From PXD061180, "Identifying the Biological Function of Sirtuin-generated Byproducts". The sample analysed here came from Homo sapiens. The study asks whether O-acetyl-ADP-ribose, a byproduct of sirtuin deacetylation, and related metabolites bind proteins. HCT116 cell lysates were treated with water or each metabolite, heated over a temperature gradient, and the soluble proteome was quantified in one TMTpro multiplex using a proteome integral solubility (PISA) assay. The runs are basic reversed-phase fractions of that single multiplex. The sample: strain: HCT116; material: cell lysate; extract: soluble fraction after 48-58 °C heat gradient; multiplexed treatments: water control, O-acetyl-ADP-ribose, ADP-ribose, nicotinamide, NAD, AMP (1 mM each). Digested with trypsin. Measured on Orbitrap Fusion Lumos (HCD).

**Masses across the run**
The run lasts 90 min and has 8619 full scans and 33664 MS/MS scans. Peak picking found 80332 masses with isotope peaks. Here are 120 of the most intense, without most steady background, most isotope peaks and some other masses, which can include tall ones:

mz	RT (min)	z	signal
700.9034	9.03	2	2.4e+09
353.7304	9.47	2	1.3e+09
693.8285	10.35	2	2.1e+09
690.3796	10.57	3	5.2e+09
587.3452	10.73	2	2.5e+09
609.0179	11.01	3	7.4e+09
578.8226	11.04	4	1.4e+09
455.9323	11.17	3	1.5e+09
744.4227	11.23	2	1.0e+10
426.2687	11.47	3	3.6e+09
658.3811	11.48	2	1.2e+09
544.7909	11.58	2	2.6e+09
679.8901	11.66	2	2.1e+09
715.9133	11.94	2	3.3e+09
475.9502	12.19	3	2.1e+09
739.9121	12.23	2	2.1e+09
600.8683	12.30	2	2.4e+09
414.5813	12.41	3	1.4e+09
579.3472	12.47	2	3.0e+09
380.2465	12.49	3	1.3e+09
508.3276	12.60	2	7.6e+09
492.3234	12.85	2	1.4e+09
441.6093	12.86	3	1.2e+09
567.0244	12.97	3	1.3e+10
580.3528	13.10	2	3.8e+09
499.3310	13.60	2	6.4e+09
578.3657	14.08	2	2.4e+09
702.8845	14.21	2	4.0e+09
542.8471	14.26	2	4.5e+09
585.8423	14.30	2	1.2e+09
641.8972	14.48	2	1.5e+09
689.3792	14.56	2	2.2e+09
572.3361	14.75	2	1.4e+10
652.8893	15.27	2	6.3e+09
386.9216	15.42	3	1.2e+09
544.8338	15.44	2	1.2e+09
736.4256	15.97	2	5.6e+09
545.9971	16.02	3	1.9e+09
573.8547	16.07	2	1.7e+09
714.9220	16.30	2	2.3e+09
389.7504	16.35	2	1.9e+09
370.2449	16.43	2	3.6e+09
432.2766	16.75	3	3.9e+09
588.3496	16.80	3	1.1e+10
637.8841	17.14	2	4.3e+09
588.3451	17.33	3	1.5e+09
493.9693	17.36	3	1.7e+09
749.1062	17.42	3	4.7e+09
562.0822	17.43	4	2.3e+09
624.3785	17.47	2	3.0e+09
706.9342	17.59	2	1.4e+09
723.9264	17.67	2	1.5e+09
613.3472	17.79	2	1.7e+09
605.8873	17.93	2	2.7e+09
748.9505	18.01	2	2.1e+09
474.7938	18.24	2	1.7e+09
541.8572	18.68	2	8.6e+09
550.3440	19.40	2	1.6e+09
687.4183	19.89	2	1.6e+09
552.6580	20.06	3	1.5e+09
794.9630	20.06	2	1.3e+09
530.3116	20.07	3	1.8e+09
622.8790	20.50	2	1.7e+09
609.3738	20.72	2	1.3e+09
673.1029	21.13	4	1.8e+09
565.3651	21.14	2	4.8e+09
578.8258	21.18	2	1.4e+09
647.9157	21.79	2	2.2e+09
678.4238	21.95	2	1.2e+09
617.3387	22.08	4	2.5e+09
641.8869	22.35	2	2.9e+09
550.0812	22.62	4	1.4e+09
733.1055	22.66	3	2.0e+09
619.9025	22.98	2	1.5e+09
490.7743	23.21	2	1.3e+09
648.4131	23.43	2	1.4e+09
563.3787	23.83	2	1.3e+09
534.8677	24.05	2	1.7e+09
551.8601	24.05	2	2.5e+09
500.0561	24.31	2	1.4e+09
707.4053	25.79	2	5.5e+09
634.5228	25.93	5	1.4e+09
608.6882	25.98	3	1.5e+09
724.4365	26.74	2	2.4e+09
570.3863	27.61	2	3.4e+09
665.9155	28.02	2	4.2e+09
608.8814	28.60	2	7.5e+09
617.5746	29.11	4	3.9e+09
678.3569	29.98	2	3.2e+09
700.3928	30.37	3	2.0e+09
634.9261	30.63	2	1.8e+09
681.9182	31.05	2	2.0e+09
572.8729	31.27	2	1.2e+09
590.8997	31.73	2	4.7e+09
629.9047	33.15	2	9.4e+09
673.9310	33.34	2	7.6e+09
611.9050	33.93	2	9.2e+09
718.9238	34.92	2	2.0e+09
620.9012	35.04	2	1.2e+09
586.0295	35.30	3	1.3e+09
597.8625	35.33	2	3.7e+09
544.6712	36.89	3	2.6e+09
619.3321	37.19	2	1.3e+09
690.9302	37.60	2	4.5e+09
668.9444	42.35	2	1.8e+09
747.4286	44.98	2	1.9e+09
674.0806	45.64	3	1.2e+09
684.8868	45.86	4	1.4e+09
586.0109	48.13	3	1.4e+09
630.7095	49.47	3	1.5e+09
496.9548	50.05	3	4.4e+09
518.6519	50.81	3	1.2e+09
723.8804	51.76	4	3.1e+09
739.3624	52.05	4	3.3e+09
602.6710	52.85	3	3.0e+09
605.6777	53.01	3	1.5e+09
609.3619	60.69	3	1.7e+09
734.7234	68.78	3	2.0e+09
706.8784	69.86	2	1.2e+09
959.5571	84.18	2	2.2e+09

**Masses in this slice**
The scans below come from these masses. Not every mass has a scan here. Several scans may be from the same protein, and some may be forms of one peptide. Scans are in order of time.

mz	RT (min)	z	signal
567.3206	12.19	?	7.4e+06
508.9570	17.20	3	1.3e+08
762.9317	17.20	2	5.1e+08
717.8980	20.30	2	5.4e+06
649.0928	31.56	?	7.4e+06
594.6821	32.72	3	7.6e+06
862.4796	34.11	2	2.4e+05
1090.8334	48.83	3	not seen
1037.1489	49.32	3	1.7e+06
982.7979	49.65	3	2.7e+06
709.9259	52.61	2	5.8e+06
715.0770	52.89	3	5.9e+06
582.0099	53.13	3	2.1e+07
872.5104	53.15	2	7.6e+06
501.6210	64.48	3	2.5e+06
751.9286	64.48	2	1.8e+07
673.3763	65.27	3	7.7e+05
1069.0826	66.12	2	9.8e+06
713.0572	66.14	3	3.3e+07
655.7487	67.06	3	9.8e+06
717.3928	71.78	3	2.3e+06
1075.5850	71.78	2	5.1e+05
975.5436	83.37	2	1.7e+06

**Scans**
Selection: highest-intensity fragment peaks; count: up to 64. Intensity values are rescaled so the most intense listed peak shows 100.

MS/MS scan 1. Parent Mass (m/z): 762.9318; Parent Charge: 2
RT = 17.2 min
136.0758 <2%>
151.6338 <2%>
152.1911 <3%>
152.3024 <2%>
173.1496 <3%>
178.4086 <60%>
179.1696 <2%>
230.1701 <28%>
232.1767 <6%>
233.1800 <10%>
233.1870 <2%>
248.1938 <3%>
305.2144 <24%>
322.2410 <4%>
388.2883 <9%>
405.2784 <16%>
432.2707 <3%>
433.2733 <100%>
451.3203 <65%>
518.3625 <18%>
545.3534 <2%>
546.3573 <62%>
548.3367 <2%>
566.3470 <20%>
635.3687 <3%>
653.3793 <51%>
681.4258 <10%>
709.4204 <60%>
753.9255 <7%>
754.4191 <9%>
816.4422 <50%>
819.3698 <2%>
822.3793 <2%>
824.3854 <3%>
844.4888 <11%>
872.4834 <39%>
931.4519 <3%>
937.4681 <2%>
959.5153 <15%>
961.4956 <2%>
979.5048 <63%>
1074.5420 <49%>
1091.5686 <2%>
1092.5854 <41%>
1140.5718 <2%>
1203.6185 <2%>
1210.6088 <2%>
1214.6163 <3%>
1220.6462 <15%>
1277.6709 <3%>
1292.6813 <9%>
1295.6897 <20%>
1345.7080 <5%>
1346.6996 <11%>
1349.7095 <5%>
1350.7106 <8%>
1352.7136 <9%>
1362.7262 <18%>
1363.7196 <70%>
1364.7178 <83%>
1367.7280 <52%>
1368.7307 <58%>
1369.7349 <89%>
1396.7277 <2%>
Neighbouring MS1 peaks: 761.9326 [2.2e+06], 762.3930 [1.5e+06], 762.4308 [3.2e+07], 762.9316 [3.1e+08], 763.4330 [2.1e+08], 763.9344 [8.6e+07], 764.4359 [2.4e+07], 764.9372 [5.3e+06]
ID: [TMTpro]-QIYYSDK[TMTpro] (prob. 99%)
Source protein: Cyclin-dependent kinases regulatory subunit 1 (CKS1B, P61024) (or a close relative)
Marked peaks: 136.0758 = immonium Y, 305.2144 = intact tag, 405.2784 = a1, 433.2733 = b1, 451.3203 = y1, 518.3625 = a2, 546.3573 = b2, 548.3367 = y2-H2O, 566.3470 = y2, 635.3687 = y3-H2O, 653.3793 = y3, 681.4258 = a3, 709.4204 = b3, 753.9255 = precursor-H2O++, 754.4191 = precursor-NH3++, 816.4422 = y4, 844.4888 = a4, 872.4834 = b4, 959.5153 = b5, 961.4956 = y5-H2O, 979.5048 = y5, 1074.5420 = b6, 1092.5854 = y6

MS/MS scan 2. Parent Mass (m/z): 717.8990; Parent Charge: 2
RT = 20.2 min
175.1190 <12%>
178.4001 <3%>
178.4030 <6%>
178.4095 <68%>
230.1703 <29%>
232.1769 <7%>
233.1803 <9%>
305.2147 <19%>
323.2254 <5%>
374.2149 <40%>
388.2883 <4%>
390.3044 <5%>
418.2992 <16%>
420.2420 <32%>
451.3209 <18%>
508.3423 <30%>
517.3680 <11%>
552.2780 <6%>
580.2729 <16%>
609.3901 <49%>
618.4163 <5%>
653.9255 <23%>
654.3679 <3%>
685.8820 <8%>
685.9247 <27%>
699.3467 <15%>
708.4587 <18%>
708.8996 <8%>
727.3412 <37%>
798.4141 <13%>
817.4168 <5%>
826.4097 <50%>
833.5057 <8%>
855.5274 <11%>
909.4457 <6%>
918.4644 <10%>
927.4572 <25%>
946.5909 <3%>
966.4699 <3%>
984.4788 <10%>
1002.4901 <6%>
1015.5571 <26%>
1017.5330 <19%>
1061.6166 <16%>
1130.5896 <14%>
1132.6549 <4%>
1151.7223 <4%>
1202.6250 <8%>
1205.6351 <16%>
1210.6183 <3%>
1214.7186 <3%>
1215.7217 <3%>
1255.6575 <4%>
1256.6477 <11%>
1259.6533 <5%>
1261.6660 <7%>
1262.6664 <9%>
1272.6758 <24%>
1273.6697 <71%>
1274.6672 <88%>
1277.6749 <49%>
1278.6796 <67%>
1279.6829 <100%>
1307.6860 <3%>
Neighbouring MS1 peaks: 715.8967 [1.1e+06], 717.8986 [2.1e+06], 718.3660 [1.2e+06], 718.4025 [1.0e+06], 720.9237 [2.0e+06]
ID: [TMTpro]-DC[Carbamidomethyl]FVTGK[TMTpro] (prob. 99%)
Source protein: Ribosome biogenesis protein BMS1 homolog (BMS1, Q14692)
Marked peaks: 305.2147 = intact tag, 420.2420 = b1, 451.3209 = y1, 508.3423 = y2, 552.2780 = a2, 580.2729 = b2, 609.3901 = y3, 699.3467 = a3, 708.4587 = y4, 708.8996 = precursor-H2O++, 727.3412 = b3, 798.4141 = a4, 826.4097 = b4, 855.5274 = y5, 909.4457 = b5-H2O, 927.4572 = b5, 966.4699 = b6-H2O, 984.4788 = b6, 1015.5571 = y6

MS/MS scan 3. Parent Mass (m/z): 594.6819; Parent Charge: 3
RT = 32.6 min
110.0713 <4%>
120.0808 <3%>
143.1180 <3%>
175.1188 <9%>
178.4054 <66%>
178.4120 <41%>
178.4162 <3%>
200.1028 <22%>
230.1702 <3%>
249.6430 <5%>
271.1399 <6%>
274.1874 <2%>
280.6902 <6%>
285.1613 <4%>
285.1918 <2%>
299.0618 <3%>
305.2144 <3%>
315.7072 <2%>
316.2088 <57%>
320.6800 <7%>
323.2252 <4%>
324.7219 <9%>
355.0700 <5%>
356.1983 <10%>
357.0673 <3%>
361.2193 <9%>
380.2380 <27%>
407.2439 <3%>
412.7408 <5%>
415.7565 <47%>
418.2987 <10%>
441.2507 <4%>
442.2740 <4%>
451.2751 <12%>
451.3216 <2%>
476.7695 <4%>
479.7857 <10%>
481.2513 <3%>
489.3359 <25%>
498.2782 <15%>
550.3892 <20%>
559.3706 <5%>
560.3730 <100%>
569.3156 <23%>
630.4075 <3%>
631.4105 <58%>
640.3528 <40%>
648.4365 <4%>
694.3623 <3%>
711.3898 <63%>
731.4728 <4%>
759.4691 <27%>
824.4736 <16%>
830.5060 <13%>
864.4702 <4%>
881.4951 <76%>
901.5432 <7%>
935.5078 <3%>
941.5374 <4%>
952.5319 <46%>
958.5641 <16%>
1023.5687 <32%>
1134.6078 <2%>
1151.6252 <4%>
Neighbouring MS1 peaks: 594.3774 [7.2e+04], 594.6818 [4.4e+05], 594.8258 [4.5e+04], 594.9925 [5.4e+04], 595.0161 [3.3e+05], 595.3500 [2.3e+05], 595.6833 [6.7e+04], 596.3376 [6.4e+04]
ID: [TMTpro]-LAAAQAAGLAAAHSVR (prob. 99%)
Source protein: Biogenesis of lysosome-related organelles complex 1 subunit 3 (BLOC1S3, Q6QNY0)
Marked peaks: 110.0713 = immonium H, 175.1188 = y1, 200.1028 = int(AQ), 249.6430 = y4++, 271.1399 = int(AAQ), 274.1874 = y2, 285.1613 = y5++, 305.2144 = intact tag, 320.6800 = y6++, 356.1983 = y7++, 361.2193 = y3, 412.7408 = y8++, 418.2987 = b1, 441.2507 = y9++, 476.7695 = y10++, 481.2513 = y4-NH3, 489.3359 = b2, 498.2782 = y4, 560.3730 = b3, 569.3156 = y5, 631.4105 = b4, 640.3528 = y6, 694.3623 = y7-NH3, 711.3898 = y7, 731.4728 = a5, 759.4691 = b5, 824.4736 = y8, 830.5060 = b6, 864.4702 = y9-NH3, 881.4951 = y9, 901.5432 = b7, 935.5078 = y10-NH3, 941.5374 = b8-NH3, 952.5319 = y10, 958.5641 = b8, 1023.5687 = y11, 1134.6078 = y12-NH3, 1151.6252 = y12

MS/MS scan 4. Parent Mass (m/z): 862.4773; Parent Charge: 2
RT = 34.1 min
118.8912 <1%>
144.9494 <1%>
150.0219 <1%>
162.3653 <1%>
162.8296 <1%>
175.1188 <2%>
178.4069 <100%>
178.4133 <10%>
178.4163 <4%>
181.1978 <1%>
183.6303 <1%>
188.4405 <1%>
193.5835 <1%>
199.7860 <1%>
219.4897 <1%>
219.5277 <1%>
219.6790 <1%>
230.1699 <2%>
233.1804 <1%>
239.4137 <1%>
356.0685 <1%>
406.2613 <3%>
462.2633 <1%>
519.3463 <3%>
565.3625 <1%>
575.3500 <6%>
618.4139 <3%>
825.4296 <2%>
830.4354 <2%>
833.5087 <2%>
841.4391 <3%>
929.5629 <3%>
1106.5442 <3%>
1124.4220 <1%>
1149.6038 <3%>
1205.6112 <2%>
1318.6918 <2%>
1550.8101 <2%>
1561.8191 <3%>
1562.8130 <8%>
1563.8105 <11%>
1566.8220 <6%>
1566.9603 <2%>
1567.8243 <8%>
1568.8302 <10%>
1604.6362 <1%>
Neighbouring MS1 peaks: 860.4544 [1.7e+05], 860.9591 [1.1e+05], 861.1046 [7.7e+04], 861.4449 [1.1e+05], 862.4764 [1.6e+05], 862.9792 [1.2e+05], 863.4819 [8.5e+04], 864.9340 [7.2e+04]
ID: [TMTpro]-TLVSQSNDLSSLR (prob. 90%)
Source protein: Sperm acrosome-associated protein 9 (SPACA9, Q96E40)
Marked peaks: 175.1188 = y1, 406.2613 = b1, 462.2633 = y4, 519.3463 = b2, 575.3500 = y5, 618.4139 = b3, 833.5087 = b5, 1106.5442 = y10, 1149.6038 = b8, 1205.6112 = y11, 1318.6918 = y12

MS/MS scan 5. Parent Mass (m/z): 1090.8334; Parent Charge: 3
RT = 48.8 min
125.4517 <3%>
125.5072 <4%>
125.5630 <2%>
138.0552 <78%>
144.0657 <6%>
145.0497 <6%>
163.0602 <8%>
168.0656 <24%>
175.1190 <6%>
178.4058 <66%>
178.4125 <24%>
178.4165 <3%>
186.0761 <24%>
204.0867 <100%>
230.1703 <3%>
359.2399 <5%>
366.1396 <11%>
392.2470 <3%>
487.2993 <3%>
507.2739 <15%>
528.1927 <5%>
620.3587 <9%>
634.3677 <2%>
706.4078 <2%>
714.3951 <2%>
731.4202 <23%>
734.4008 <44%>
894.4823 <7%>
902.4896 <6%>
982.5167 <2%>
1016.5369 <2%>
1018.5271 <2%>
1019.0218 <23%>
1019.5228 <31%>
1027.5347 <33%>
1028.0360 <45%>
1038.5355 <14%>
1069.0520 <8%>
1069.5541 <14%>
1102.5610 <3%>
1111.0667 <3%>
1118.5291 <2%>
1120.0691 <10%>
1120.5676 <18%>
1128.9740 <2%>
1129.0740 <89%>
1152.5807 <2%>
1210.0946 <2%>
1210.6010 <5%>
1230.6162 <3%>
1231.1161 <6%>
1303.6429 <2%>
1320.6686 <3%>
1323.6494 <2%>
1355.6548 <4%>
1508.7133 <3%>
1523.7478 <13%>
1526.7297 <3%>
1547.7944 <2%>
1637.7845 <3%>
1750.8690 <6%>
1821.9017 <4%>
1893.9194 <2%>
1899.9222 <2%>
ID: [TMTpro]-SDLNPAN[Glycan:HexNAc2Hex5]GSYPFQALR (prob. 90%)
Source protein: Putative phospholipase B-like 2 (PLBD2, Q8NHP8)
Marked peaks: 138.0552 = ox HexNAc fragment, 144.0657 = ox HexNAc fragment, 168.0656 = ox HexNAc-2H2O, 175.1190 = y1, 186.0761 = ox HexNAc-H2O, 204.0867 = ox HexNAc, 359.2399 = y3, 366.1396 = ox HexHexNAc, 392.2470 = b1, 487.2993 = y4, 507.2739 = b2, 528.1927 = ox Hex2HexNAc, 620.3587 = b3, 634.3677 = y5, 706.4078 = a4, 714.3951 = y6-NH3, 731.4202 = y6, 734.4008 = b4, 894.4823 = y7, 902.4896 = b6, 1016.5369 = b7, 1027.5347 = Y0++, 1028.0360 = Y0++ iso1, 1038.5355 = y9, 1129.0740 = Y1++, 1152.5807 = y10, 1230.6162 = Y2++, 1231.1161 = Y2++ iso1, 1303.6429 = y12-NH3, 1320.6686 = y12, 1323.6494 = b10, 1547.7944 = y14

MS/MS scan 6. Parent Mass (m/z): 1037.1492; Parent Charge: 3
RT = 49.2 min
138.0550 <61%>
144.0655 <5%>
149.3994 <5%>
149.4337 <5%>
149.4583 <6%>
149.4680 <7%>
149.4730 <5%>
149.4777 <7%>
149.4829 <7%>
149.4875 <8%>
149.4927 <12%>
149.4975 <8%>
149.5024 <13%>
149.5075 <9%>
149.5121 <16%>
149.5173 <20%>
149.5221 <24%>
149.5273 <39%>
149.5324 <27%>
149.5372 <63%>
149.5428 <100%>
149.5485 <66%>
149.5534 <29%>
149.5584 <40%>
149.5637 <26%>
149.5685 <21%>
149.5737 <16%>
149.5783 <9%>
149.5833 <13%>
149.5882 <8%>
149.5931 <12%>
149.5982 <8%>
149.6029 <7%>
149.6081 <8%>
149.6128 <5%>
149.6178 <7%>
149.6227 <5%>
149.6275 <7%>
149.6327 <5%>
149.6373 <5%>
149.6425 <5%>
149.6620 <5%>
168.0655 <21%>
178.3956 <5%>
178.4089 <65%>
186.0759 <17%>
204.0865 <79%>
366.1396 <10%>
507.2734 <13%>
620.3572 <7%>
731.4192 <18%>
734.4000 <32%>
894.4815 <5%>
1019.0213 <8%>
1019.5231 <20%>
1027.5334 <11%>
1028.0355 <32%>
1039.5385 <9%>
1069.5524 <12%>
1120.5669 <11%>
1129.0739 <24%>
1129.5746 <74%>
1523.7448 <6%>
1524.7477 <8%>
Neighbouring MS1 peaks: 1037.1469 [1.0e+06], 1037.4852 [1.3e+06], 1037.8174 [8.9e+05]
ID: [TMTpro]-SDLNPAN[Glycan:HexNAc2Hex4]GSYPFQALR at M+1 (prob. 90%)
Source protein: Putative phospholipase B-like 2 (PLBD2, Q8NHP8)
Marked peaks: 138.0550 = ox HexNAc fragment, 144.0655 = ox HexNAc fragment, 168.0655 = ox HexNAc-2H2O, 186.0759 = ox HexNAc-H2O, 204.0865 = ox HexNAc, 366.1396 = ox HexHexNAc, 507.2734 = b2, 620.3572 = b3, 731.4192 = y6, 734.4000 = b4, 894.4815 = y7, 1027.5334 = Y0++, 1028.0355 = Y0++ iso1, 1129.0739 = Y1++, 1129.5746 = Y1++ iso1

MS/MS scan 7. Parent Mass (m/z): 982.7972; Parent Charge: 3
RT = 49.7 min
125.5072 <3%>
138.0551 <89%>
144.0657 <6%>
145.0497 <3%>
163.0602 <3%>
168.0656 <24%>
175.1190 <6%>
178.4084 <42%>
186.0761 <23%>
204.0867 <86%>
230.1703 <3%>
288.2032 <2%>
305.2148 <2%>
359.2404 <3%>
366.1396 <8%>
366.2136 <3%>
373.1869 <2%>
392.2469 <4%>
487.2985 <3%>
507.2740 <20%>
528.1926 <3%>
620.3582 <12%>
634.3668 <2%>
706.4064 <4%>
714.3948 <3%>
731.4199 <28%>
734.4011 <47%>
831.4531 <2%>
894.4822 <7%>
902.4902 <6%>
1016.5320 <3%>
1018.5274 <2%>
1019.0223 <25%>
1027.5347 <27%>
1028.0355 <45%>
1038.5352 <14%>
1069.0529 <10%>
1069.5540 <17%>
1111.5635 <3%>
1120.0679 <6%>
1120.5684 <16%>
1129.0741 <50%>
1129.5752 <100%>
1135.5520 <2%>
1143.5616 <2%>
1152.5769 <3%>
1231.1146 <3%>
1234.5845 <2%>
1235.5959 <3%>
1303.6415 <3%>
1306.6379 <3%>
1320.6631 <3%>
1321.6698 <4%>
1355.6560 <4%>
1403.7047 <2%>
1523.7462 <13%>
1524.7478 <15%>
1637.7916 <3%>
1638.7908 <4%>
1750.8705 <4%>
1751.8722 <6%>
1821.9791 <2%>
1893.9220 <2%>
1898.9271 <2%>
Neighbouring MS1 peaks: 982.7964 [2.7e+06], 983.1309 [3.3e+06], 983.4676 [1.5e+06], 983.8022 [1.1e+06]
ID: [TMTpro]-SDLNPAN[Glycan:HexNAc2Hex3]GSYPFQALR (prob. 90%)
Source protein: Putative phospholipase B-like 2 (PLBD2, Q8NHP8)
Marked peaks: 138.0551 = ox HexNAc fragment, 144.0657 = ox HexNAc fragment, 168.0656 = ox HexNAc-2H2O, 175.1190 = y1, 186.0761 = ox HexNAc-H2O, 204.0867 = ox HexNAc, 288.2032 = y2, 305.2148 = intact tag, 359.2404 = y3, 366.1396 = ox HexHexNAc, 366.2136 = y6++, 373.1869 = int(PFQ), 392.2469 = b1, 487.2985 = y4, 507.2740 = b2, 528.1926 = ox Hex2HexNAc, 620.3582 = b3, 634.3668 = y5, 706.4064 = a4, 714.3948 = y6-NH3, 731.4199 = y6, 734.4011 = b4, 831.4531 = b5, 894.4822 = y7, 902.4902 = b6, 1016.5320 = b7, 1027.5347 = Y0++, 1028.0355 = Y0++ iso1, 1038.5352 = y9, 1129.0741 = Y1++, 1129.5752 = Y1++ iso1, 1135.5520 = y10-NH3, 1143.5616 = b9-NH3, 1152.5769 = y10, 1303.6415 = y12-NH3, 1320.6631 = y12, 1321.6698 = y12 iso1

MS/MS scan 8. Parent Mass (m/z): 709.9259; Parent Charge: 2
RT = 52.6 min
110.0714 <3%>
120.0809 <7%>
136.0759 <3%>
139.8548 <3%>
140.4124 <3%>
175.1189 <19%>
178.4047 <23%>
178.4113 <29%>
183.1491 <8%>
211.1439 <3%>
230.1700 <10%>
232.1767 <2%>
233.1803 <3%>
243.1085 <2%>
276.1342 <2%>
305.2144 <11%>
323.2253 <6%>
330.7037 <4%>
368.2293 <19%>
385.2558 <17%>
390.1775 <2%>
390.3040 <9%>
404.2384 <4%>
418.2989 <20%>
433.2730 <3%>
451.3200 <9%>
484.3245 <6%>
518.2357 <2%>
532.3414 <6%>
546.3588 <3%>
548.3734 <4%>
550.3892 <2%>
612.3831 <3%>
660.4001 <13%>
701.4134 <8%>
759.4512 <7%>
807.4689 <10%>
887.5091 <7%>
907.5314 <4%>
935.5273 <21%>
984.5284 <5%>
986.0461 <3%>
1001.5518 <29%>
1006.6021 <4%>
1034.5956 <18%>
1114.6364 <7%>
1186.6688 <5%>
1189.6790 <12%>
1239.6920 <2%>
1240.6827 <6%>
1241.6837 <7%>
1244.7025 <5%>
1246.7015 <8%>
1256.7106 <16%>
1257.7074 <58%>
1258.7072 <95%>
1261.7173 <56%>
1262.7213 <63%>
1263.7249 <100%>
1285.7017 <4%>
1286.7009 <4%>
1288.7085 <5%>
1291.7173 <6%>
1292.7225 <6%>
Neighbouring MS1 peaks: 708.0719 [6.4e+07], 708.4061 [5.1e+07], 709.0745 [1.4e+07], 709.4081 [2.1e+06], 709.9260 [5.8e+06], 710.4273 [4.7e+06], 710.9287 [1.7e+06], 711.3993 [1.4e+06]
ID: [TMTpro]-INQFQVPIR (prob. 99%)
Source protein: Protein arginine N-methyltransferase 9 (PRMT9, Q6P2P2)
Marked peaks: 120.0809 = immonium F, 175.1189 = y1, 305.2144 = intact tag, 368.2293 = y3-NH3, 385.2558 = y3, 390.1775 = int(NQF), 390.3040 = a1, 418.2989 = b1, 484.3245 = y4, 518.2357 = int(NQFQ), 532.3414 = b2, 612.3831 = y5, 660.4001 = b3, 701.4134 = precursor-NH3++, 759.4512 = y6, 807.4689 = b4, 887.5091 = y7, 907.5314 = a5, 935.5273 = b5, 984.5284 = y8-NH3, 1001.5518 = y8, 1006.6021 = a6, 1034.5956 = b6

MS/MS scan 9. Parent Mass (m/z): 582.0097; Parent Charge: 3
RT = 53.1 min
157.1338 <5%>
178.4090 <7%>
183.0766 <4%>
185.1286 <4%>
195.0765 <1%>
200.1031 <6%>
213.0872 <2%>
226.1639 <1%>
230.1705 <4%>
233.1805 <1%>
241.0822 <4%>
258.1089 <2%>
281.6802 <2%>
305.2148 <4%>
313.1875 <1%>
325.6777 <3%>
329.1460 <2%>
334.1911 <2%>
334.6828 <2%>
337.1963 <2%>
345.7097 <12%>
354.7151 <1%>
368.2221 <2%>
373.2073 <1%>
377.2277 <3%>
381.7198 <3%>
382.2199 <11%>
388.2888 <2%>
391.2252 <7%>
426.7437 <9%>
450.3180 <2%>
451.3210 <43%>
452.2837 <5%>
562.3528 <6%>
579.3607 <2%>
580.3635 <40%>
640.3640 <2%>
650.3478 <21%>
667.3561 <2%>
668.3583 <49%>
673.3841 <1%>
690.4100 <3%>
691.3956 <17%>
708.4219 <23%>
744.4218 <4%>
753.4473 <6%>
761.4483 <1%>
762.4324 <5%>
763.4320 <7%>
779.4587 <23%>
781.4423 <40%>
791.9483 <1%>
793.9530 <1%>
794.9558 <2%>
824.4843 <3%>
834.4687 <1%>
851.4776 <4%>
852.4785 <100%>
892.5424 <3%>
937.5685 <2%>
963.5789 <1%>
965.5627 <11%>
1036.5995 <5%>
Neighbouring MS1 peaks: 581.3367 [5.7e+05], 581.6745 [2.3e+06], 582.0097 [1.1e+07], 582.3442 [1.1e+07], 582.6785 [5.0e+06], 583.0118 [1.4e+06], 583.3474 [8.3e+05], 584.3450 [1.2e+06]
ID: [TMTpro]-FESIAIAQEK[TMTpro] (prob. 99%)
Source protein: Transmembrane protein 65 (TMEM65, Q6PI78)
Marked peaks: 157.1338 = int(IA-CO), 185.1286 = int(IA), 200.1031 = int(AQ), 226.1639 = y1++, 258.1089 = int(QE), 281.6802 = y2-H2O++, 305.2148 = intact tag, 313.1875 = int(IAQ), 329.1460 = int(AQE), 345.7097 = y3-H2O++, 354.7151 = y3++, 381.7198 = y4-NH3++, 451.3210 = y1, 452.2837 = b1, 562.3528 = y2-H2O, 580.3635 = y2, 640.3640 = a3, 650.3478 = b3-H2O, 668.3583 = b3, 690.4100 = y3-H2O, 691.3956 = y3-NH3, 708.4219 = y3, 753.4473 = a4, 761.4483 = y4-H2O, 762.4324 = y4-NH3, 763.4320 = b4-H2O, 779.4587 = y4, 781.4423 = b4, 824.4843 = a5, 834.4687 = b5-H2O, 852.4785 = b5, 892.5424 = y5, 937.5685 = a6, 963.5789 = y6, 965.5627 = b6, 1036.5995 = b7

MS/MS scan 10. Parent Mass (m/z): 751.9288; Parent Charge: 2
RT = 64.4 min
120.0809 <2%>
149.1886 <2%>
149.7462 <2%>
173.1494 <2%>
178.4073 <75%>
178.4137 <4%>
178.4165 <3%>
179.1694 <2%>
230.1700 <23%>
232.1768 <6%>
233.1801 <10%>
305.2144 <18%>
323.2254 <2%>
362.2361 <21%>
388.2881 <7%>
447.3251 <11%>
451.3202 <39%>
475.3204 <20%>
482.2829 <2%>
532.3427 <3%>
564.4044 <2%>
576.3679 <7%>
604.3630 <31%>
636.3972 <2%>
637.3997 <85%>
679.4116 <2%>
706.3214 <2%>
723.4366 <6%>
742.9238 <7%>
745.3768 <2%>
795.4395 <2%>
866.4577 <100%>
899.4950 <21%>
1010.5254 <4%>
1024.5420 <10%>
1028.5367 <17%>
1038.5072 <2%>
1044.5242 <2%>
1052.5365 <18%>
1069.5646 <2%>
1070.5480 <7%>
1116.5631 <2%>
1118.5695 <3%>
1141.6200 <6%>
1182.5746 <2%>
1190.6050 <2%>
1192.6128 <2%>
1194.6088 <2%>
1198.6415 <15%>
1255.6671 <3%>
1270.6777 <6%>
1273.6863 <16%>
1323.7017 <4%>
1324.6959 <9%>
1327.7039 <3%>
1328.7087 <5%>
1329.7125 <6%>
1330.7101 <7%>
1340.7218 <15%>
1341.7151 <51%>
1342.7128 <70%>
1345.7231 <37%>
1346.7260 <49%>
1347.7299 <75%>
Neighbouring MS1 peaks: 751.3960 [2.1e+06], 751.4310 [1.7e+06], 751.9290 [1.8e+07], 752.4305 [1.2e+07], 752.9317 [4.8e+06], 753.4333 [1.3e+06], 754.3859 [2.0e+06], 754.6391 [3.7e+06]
ID: [TMTpro]-GIEFDWK[TMTpro] (prob. 90%)
Source protein: BOS complex subunit TMEM147 (TMEM147, Q9BVK8)
Marked peaks: 120.0809 = immonium F, 305.2144 = intact tag, 362.2361 = b1, 447.3251 = a2, 451.3202 = y1, 475.3204 = b2, 576.3679 = a3, 604.3630 = b3, 637.3997 = y2, 742.9238 = precursor-H2O++, 866.4577 = b5, 899.4950 = y4, 1010.5254 = y5-H2O, 1024.5420 = a6, 1028.5367 = y5, 1052.5365 = b6, 1141.6200 = y6

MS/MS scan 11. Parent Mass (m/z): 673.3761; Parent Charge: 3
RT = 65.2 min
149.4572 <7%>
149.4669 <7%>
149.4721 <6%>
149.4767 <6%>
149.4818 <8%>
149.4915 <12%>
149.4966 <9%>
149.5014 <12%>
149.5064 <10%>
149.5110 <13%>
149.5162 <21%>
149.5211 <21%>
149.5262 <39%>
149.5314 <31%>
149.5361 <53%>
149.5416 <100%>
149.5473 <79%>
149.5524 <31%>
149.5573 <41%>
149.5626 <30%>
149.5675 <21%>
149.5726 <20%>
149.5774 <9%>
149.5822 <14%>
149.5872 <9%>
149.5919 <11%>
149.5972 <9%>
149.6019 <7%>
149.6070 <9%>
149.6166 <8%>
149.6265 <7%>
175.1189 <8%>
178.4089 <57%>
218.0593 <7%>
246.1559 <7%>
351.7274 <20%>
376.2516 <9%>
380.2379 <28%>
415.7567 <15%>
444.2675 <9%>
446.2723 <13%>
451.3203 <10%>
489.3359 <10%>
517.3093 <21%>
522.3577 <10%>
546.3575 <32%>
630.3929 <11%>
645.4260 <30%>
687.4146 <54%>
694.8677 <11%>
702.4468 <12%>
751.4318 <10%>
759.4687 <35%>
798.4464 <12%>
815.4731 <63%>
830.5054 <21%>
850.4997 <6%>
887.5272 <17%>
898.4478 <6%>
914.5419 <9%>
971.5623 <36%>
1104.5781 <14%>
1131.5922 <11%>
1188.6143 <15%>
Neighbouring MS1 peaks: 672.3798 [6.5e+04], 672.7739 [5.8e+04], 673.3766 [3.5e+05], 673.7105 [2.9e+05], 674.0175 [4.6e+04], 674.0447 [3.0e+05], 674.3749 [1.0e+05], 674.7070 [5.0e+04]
ID: [TMTpro]-ALGVGGAGC[Carbamidomethyl]GVQGLASLAR (prob. 99%)
Source protein: F-box only protein 41 (FBXO41, Q8TF61)
Marked peaks: 175.1189 = y1, 246.1559 = y2, 376.2516 = b1, 446.2723 = y4, 489.3359 = b2, 517.3093 = y5, 546.3575 = b3, 630.3929 = y6, 645.4260 = b4, 687.4146 = y7, 702.4468 = b5, 759.4687 = b6, 798.4464 = y8-NH3, 815.4731 = y8, 830.5054 = b7, 887.5272 = b8, 914.5419 = y9, 971.5623 = y10, 1104.5781 = b10, 1131.5922 = y11, 1188.6143 = y12

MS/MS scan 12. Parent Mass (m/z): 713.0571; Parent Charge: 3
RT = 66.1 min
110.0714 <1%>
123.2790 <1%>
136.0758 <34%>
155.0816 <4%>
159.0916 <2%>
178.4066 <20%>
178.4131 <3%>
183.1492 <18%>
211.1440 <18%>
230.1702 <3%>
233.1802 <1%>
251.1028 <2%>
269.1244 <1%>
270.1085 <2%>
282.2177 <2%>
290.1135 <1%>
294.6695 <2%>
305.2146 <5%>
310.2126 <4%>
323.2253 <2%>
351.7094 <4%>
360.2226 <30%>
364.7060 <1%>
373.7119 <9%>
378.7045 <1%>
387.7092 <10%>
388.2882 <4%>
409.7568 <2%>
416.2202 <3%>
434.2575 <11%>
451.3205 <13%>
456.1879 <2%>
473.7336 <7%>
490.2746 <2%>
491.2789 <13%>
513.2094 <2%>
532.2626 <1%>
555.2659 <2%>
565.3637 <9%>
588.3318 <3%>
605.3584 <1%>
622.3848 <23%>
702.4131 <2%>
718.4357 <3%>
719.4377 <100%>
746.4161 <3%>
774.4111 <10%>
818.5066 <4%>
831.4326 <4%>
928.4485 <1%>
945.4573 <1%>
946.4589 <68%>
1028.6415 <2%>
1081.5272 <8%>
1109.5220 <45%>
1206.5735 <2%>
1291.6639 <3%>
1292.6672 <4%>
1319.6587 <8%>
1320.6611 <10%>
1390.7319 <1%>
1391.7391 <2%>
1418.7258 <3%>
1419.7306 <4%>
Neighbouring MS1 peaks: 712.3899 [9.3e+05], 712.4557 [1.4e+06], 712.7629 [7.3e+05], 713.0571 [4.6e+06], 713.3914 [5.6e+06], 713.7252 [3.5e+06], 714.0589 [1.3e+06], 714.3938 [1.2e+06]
ID: [TMTpro]-EGPWGDYPLVPGNK[TMTpro] (prob. 99%)
Source protein: Putative phospholipase B-like 2 (PLBD2, Q8NHP8)
Marked peaks: 136.0758 = immonium Y, 155.0816 = int(GP), 159.0916 = immonium W, 183.1492 = int(PL-CO), 211.1440 = int(PL), 269.1244 = int(PGN), 305.2146 = intact tag, 310.2126 = int(PLV), 351.7094 = y4-NH3++, 360.2226 = y4++, 409.7568 = y5++, 434.2575 = b1, 451.3205 = y1, 456.1879 = int(PWGD), 491.2789 = b2, 565.3637 = y2, 588.3318 = b3, 605.3584 = y3-NH3, 622.3848 = y3, 702.4131 = y4-NH3, 719.4377 = y4, 746.4161 = a4, 774.4111 = b4, 818.5066 = y5, 831.4326 = b5, 928.4485 = b6-H2O, 946.4589 = b6, 1028.6415 = y7, 1081.5272 = a7, 1109.5220 = b7, 1206.5735 = b8, 1291.6639 = a9, 1292.6672 = a9 iso1, 1319.6587 = b9, 1320.6611 = b9 iso1, 1390.7319 = a10, 1391.7391 = a10 iso1, 1418.7258 = b10, 1419.7306 = b10 iso1

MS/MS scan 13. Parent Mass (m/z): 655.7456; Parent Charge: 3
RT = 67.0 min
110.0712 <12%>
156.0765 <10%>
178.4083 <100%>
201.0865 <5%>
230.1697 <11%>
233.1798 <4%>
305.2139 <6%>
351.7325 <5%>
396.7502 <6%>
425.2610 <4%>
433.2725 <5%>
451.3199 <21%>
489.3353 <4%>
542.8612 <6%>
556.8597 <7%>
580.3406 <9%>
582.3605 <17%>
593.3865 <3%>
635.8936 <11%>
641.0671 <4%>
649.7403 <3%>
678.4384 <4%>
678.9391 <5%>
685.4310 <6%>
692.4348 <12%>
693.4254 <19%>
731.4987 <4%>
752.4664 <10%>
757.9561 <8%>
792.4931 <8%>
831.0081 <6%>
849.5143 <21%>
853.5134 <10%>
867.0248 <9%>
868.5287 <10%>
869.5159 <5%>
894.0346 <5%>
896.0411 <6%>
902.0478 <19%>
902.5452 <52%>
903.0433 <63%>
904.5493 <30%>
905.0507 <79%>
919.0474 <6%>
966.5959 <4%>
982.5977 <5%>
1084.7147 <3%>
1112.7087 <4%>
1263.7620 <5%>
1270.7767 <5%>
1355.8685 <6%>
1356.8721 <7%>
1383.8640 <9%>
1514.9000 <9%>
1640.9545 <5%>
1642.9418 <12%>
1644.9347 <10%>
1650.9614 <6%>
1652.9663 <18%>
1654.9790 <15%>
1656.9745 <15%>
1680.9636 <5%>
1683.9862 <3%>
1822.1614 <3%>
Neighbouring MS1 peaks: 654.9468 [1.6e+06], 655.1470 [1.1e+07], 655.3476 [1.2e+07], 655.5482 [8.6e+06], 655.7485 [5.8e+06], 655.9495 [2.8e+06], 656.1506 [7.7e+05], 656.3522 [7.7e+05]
ID: [TMTpro]-QLRPSLITGIMK[TMTpro] (prob. 99%)
Source protein: Glutathione S-transferase kappa 1 (GSTK1, Q9Y2Q3)
Marked peaks: 305.2139 = intact tag, 351.7325 = b3++, 433.2725 = b1, 451.3199 = y1, 556.8597 = b7++, 582.3605 = y2, 635.8936 = b9++, 649.7403 = precursor-H2O+++, 685.4310 = b3-NH3, 692.4348 = b10++, 752.4664 = y4, 757.9561 = b11++, 853.5134 = y5, 868.5287 = b5-H2O, 869.5159 = b5-NH3, 966.5959 = y6, 982.5977 = b6-NH3, 1084.7147 = a7, 1112.7087 = b7, 1263.7620 = y9, 1270.7767 = b9, 1355.8685 = a10, 1356.8721 = a10 iso1, 1383.8640 = b10, 1514.9000 = b11

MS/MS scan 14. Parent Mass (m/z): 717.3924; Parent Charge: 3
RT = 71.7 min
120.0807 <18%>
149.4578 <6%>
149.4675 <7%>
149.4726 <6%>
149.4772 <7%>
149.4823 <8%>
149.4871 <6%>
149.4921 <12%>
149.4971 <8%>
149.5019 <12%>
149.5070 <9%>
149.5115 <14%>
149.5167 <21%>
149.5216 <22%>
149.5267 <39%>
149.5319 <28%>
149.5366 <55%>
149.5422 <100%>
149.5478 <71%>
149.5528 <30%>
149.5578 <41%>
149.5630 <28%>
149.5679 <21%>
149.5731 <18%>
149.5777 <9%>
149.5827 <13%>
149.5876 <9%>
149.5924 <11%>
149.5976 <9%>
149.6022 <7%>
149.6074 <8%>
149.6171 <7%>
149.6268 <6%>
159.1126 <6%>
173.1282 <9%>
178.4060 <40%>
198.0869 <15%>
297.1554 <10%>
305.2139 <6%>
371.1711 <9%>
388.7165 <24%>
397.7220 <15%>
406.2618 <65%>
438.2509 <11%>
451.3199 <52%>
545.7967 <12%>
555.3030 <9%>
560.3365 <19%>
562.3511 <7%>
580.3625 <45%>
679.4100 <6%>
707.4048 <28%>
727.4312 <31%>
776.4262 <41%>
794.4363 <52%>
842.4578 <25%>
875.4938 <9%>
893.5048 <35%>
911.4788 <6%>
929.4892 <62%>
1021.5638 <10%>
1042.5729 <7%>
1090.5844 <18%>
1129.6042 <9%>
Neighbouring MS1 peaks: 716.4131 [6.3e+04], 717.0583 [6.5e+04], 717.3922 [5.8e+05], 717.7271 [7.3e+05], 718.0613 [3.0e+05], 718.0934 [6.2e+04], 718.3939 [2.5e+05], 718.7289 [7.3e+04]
ID: [TMTpro]-TPGFSVQSISDFEK[TMTpro] (prob. 99%)
Source protein: Protein AATF (AATF, Q9NY61)
Marked peaks: 120.0807 = immonium F, 305.2139 = intact tag, 406.2618 = b1, 451.3199 = y1, 560.3365 = b3, 562.3511 = y2-H2O, 580.3625 = y2, 679.4100 = a4, 707.4048 = b4, 727.4312 = y3, 776.4262 = b5-H2O, 794.4363 = b5, 842.4578 = y4, 875.4938 = b6-H2O, 893.5048 = b6, 911.4788 = y5-H2O, 929.4892 = y5, 1021.5638 = b7, 1042.5729 = y6, 1090.5844 = b8-H2O, 1129.6042 = y7

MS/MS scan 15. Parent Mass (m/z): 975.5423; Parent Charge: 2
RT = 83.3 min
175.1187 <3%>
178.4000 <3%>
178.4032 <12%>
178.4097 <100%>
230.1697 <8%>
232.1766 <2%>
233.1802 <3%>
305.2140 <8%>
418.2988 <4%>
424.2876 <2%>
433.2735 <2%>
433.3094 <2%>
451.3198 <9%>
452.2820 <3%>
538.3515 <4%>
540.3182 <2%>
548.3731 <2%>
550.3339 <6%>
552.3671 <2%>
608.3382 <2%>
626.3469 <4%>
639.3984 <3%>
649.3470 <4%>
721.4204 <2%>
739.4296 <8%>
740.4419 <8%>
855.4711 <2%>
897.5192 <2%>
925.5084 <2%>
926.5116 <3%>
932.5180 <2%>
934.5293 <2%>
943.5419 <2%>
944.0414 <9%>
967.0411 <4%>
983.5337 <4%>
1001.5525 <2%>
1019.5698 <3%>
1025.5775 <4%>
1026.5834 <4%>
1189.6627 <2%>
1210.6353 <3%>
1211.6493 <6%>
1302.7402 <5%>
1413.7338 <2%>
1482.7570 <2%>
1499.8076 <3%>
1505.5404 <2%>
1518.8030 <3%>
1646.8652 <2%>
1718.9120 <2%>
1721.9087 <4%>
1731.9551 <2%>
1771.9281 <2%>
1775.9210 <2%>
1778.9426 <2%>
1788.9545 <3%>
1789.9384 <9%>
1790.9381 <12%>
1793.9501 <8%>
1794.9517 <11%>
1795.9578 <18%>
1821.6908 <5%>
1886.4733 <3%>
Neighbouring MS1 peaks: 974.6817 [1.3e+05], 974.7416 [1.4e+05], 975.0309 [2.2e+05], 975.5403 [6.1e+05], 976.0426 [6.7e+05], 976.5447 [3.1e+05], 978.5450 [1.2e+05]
ID: [TMTpro]-FSSLWGLDTTSK[TMTpro] (prob. 99%)
Source protein: Rho guanine nucleotide exchange factor TIAM1 (TIAM1, Q13009)
Marked peaks: 305.2140 = intact tag, 424.2876 = a1, 433.3094 = y1-H2O, 451.3198 = y1, 452.2820 = b1, 538.3515 = y2, 608.3382 = b3-H2O, 626.3469 = b3, 639.3984 = y3, 721.4204 = b4-H2O, 739.4296 = b4, 740.4419 = y4, 855.4711 = y5, 897.5192 = a5, 925.5084 = b5, 1025.5775 = y7, 1026.5834 = y7 iso1, 1210.6353 = b8, 1211.6493 = y8

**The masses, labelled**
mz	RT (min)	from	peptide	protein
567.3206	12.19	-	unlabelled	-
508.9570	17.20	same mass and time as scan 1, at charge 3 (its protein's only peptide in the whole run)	[TMTpro]-QIYYSDK[TMTpro]	CKS1B (or a close relative) (rests on one peptide)
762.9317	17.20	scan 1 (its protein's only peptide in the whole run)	[TMTpro]-QIYYSDK[TMTpro]	CKS1B (or a close relative) (rests on one peptide)
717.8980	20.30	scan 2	[TMTpro]-DC[Carbamidomethyl]FVTGK[TMTpro]	BMS1
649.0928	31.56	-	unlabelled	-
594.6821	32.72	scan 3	[TMTpro]-LAAAQAAGLAAAHSVR	BLOC1S3
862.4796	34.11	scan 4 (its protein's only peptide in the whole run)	[TMTpro]-TLVSQSNDLSSLR	SPACA9 (rests on one peptide)
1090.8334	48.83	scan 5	[TMTpro]-SDLNPAN[Glycan:HexNAc2Hex5]GSYPFQALR	PLBD2
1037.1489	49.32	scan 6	[TMTpro]-SDLNPAN[Glycan:HexNAc2Hex4]GSYPFQALR at M+1	PLBD2
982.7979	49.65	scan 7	[TMTpro]-SDLNPAN[Glycan:HexNAc2Hex3]GSYPFQALR	PLBD2
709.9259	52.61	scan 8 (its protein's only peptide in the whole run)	[TMTpro]-INQFQVPIR	PRMT9 (rests on one peptide)
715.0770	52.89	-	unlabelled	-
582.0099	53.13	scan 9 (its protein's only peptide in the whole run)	[TMTpro]-FESIAIAQEK[TMTpro]	TMEM65 (rests on one peptide)
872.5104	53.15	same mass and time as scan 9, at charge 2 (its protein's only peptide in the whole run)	[TMTpro]-FESIAIAQEK[TMTpro]	TMEM65 (rests on one peptide)
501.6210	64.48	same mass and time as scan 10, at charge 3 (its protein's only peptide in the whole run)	[TMTpro]-GIEFDWK[TMTpro]	TMEM147 (rests on one peptide)
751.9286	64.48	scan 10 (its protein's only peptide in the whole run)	[TMTpro]-GIEFDWK[TMTpro]	TMEM147 (rests on one peptide)
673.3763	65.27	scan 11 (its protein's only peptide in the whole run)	[TMTpro]-ALGVGGAGC[Carbamidomethyl]GVQGLASLAR	FBXO41 (rests on one peptide)
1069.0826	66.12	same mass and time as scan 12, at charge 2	[TMTpro]-EGPWGDYPLVPGNK[TMTpro]	PLBD2
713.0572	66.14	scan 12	[TMTpro]-EGPWGDYPLVPGNK[TMTpro]	PLBD2
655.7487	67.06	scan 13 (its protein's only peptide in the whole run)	[TMTpro]-QLRPSLITGIMK[TMTpro]	GSTK1 (rests on one peptide)
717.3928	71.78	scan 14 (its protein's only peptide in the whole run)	[TMTpro]-TPGFSVQSISDFEK[TMTpro]	AATF (rests on one peptide)
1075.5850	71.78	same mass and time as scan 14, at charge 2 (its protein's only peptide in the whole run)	[TMTpro]-TPGFSVQSISDFEK[TMTpro]	AATF (rests on one peptide)
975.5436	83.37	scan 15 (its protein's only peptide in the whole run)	[TMTpro]-FSSLWGLDTTSK[TMTpro]	TIAM1 (rests on one peptide)

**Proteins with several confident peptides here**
- Scans 5, 6, 7 and 12: 2 peptides of Putative phospholipase B-like 2 (PLBD2, Q8NHP8). These scans cover residues 283-296 and 509-524 of its 589 residues.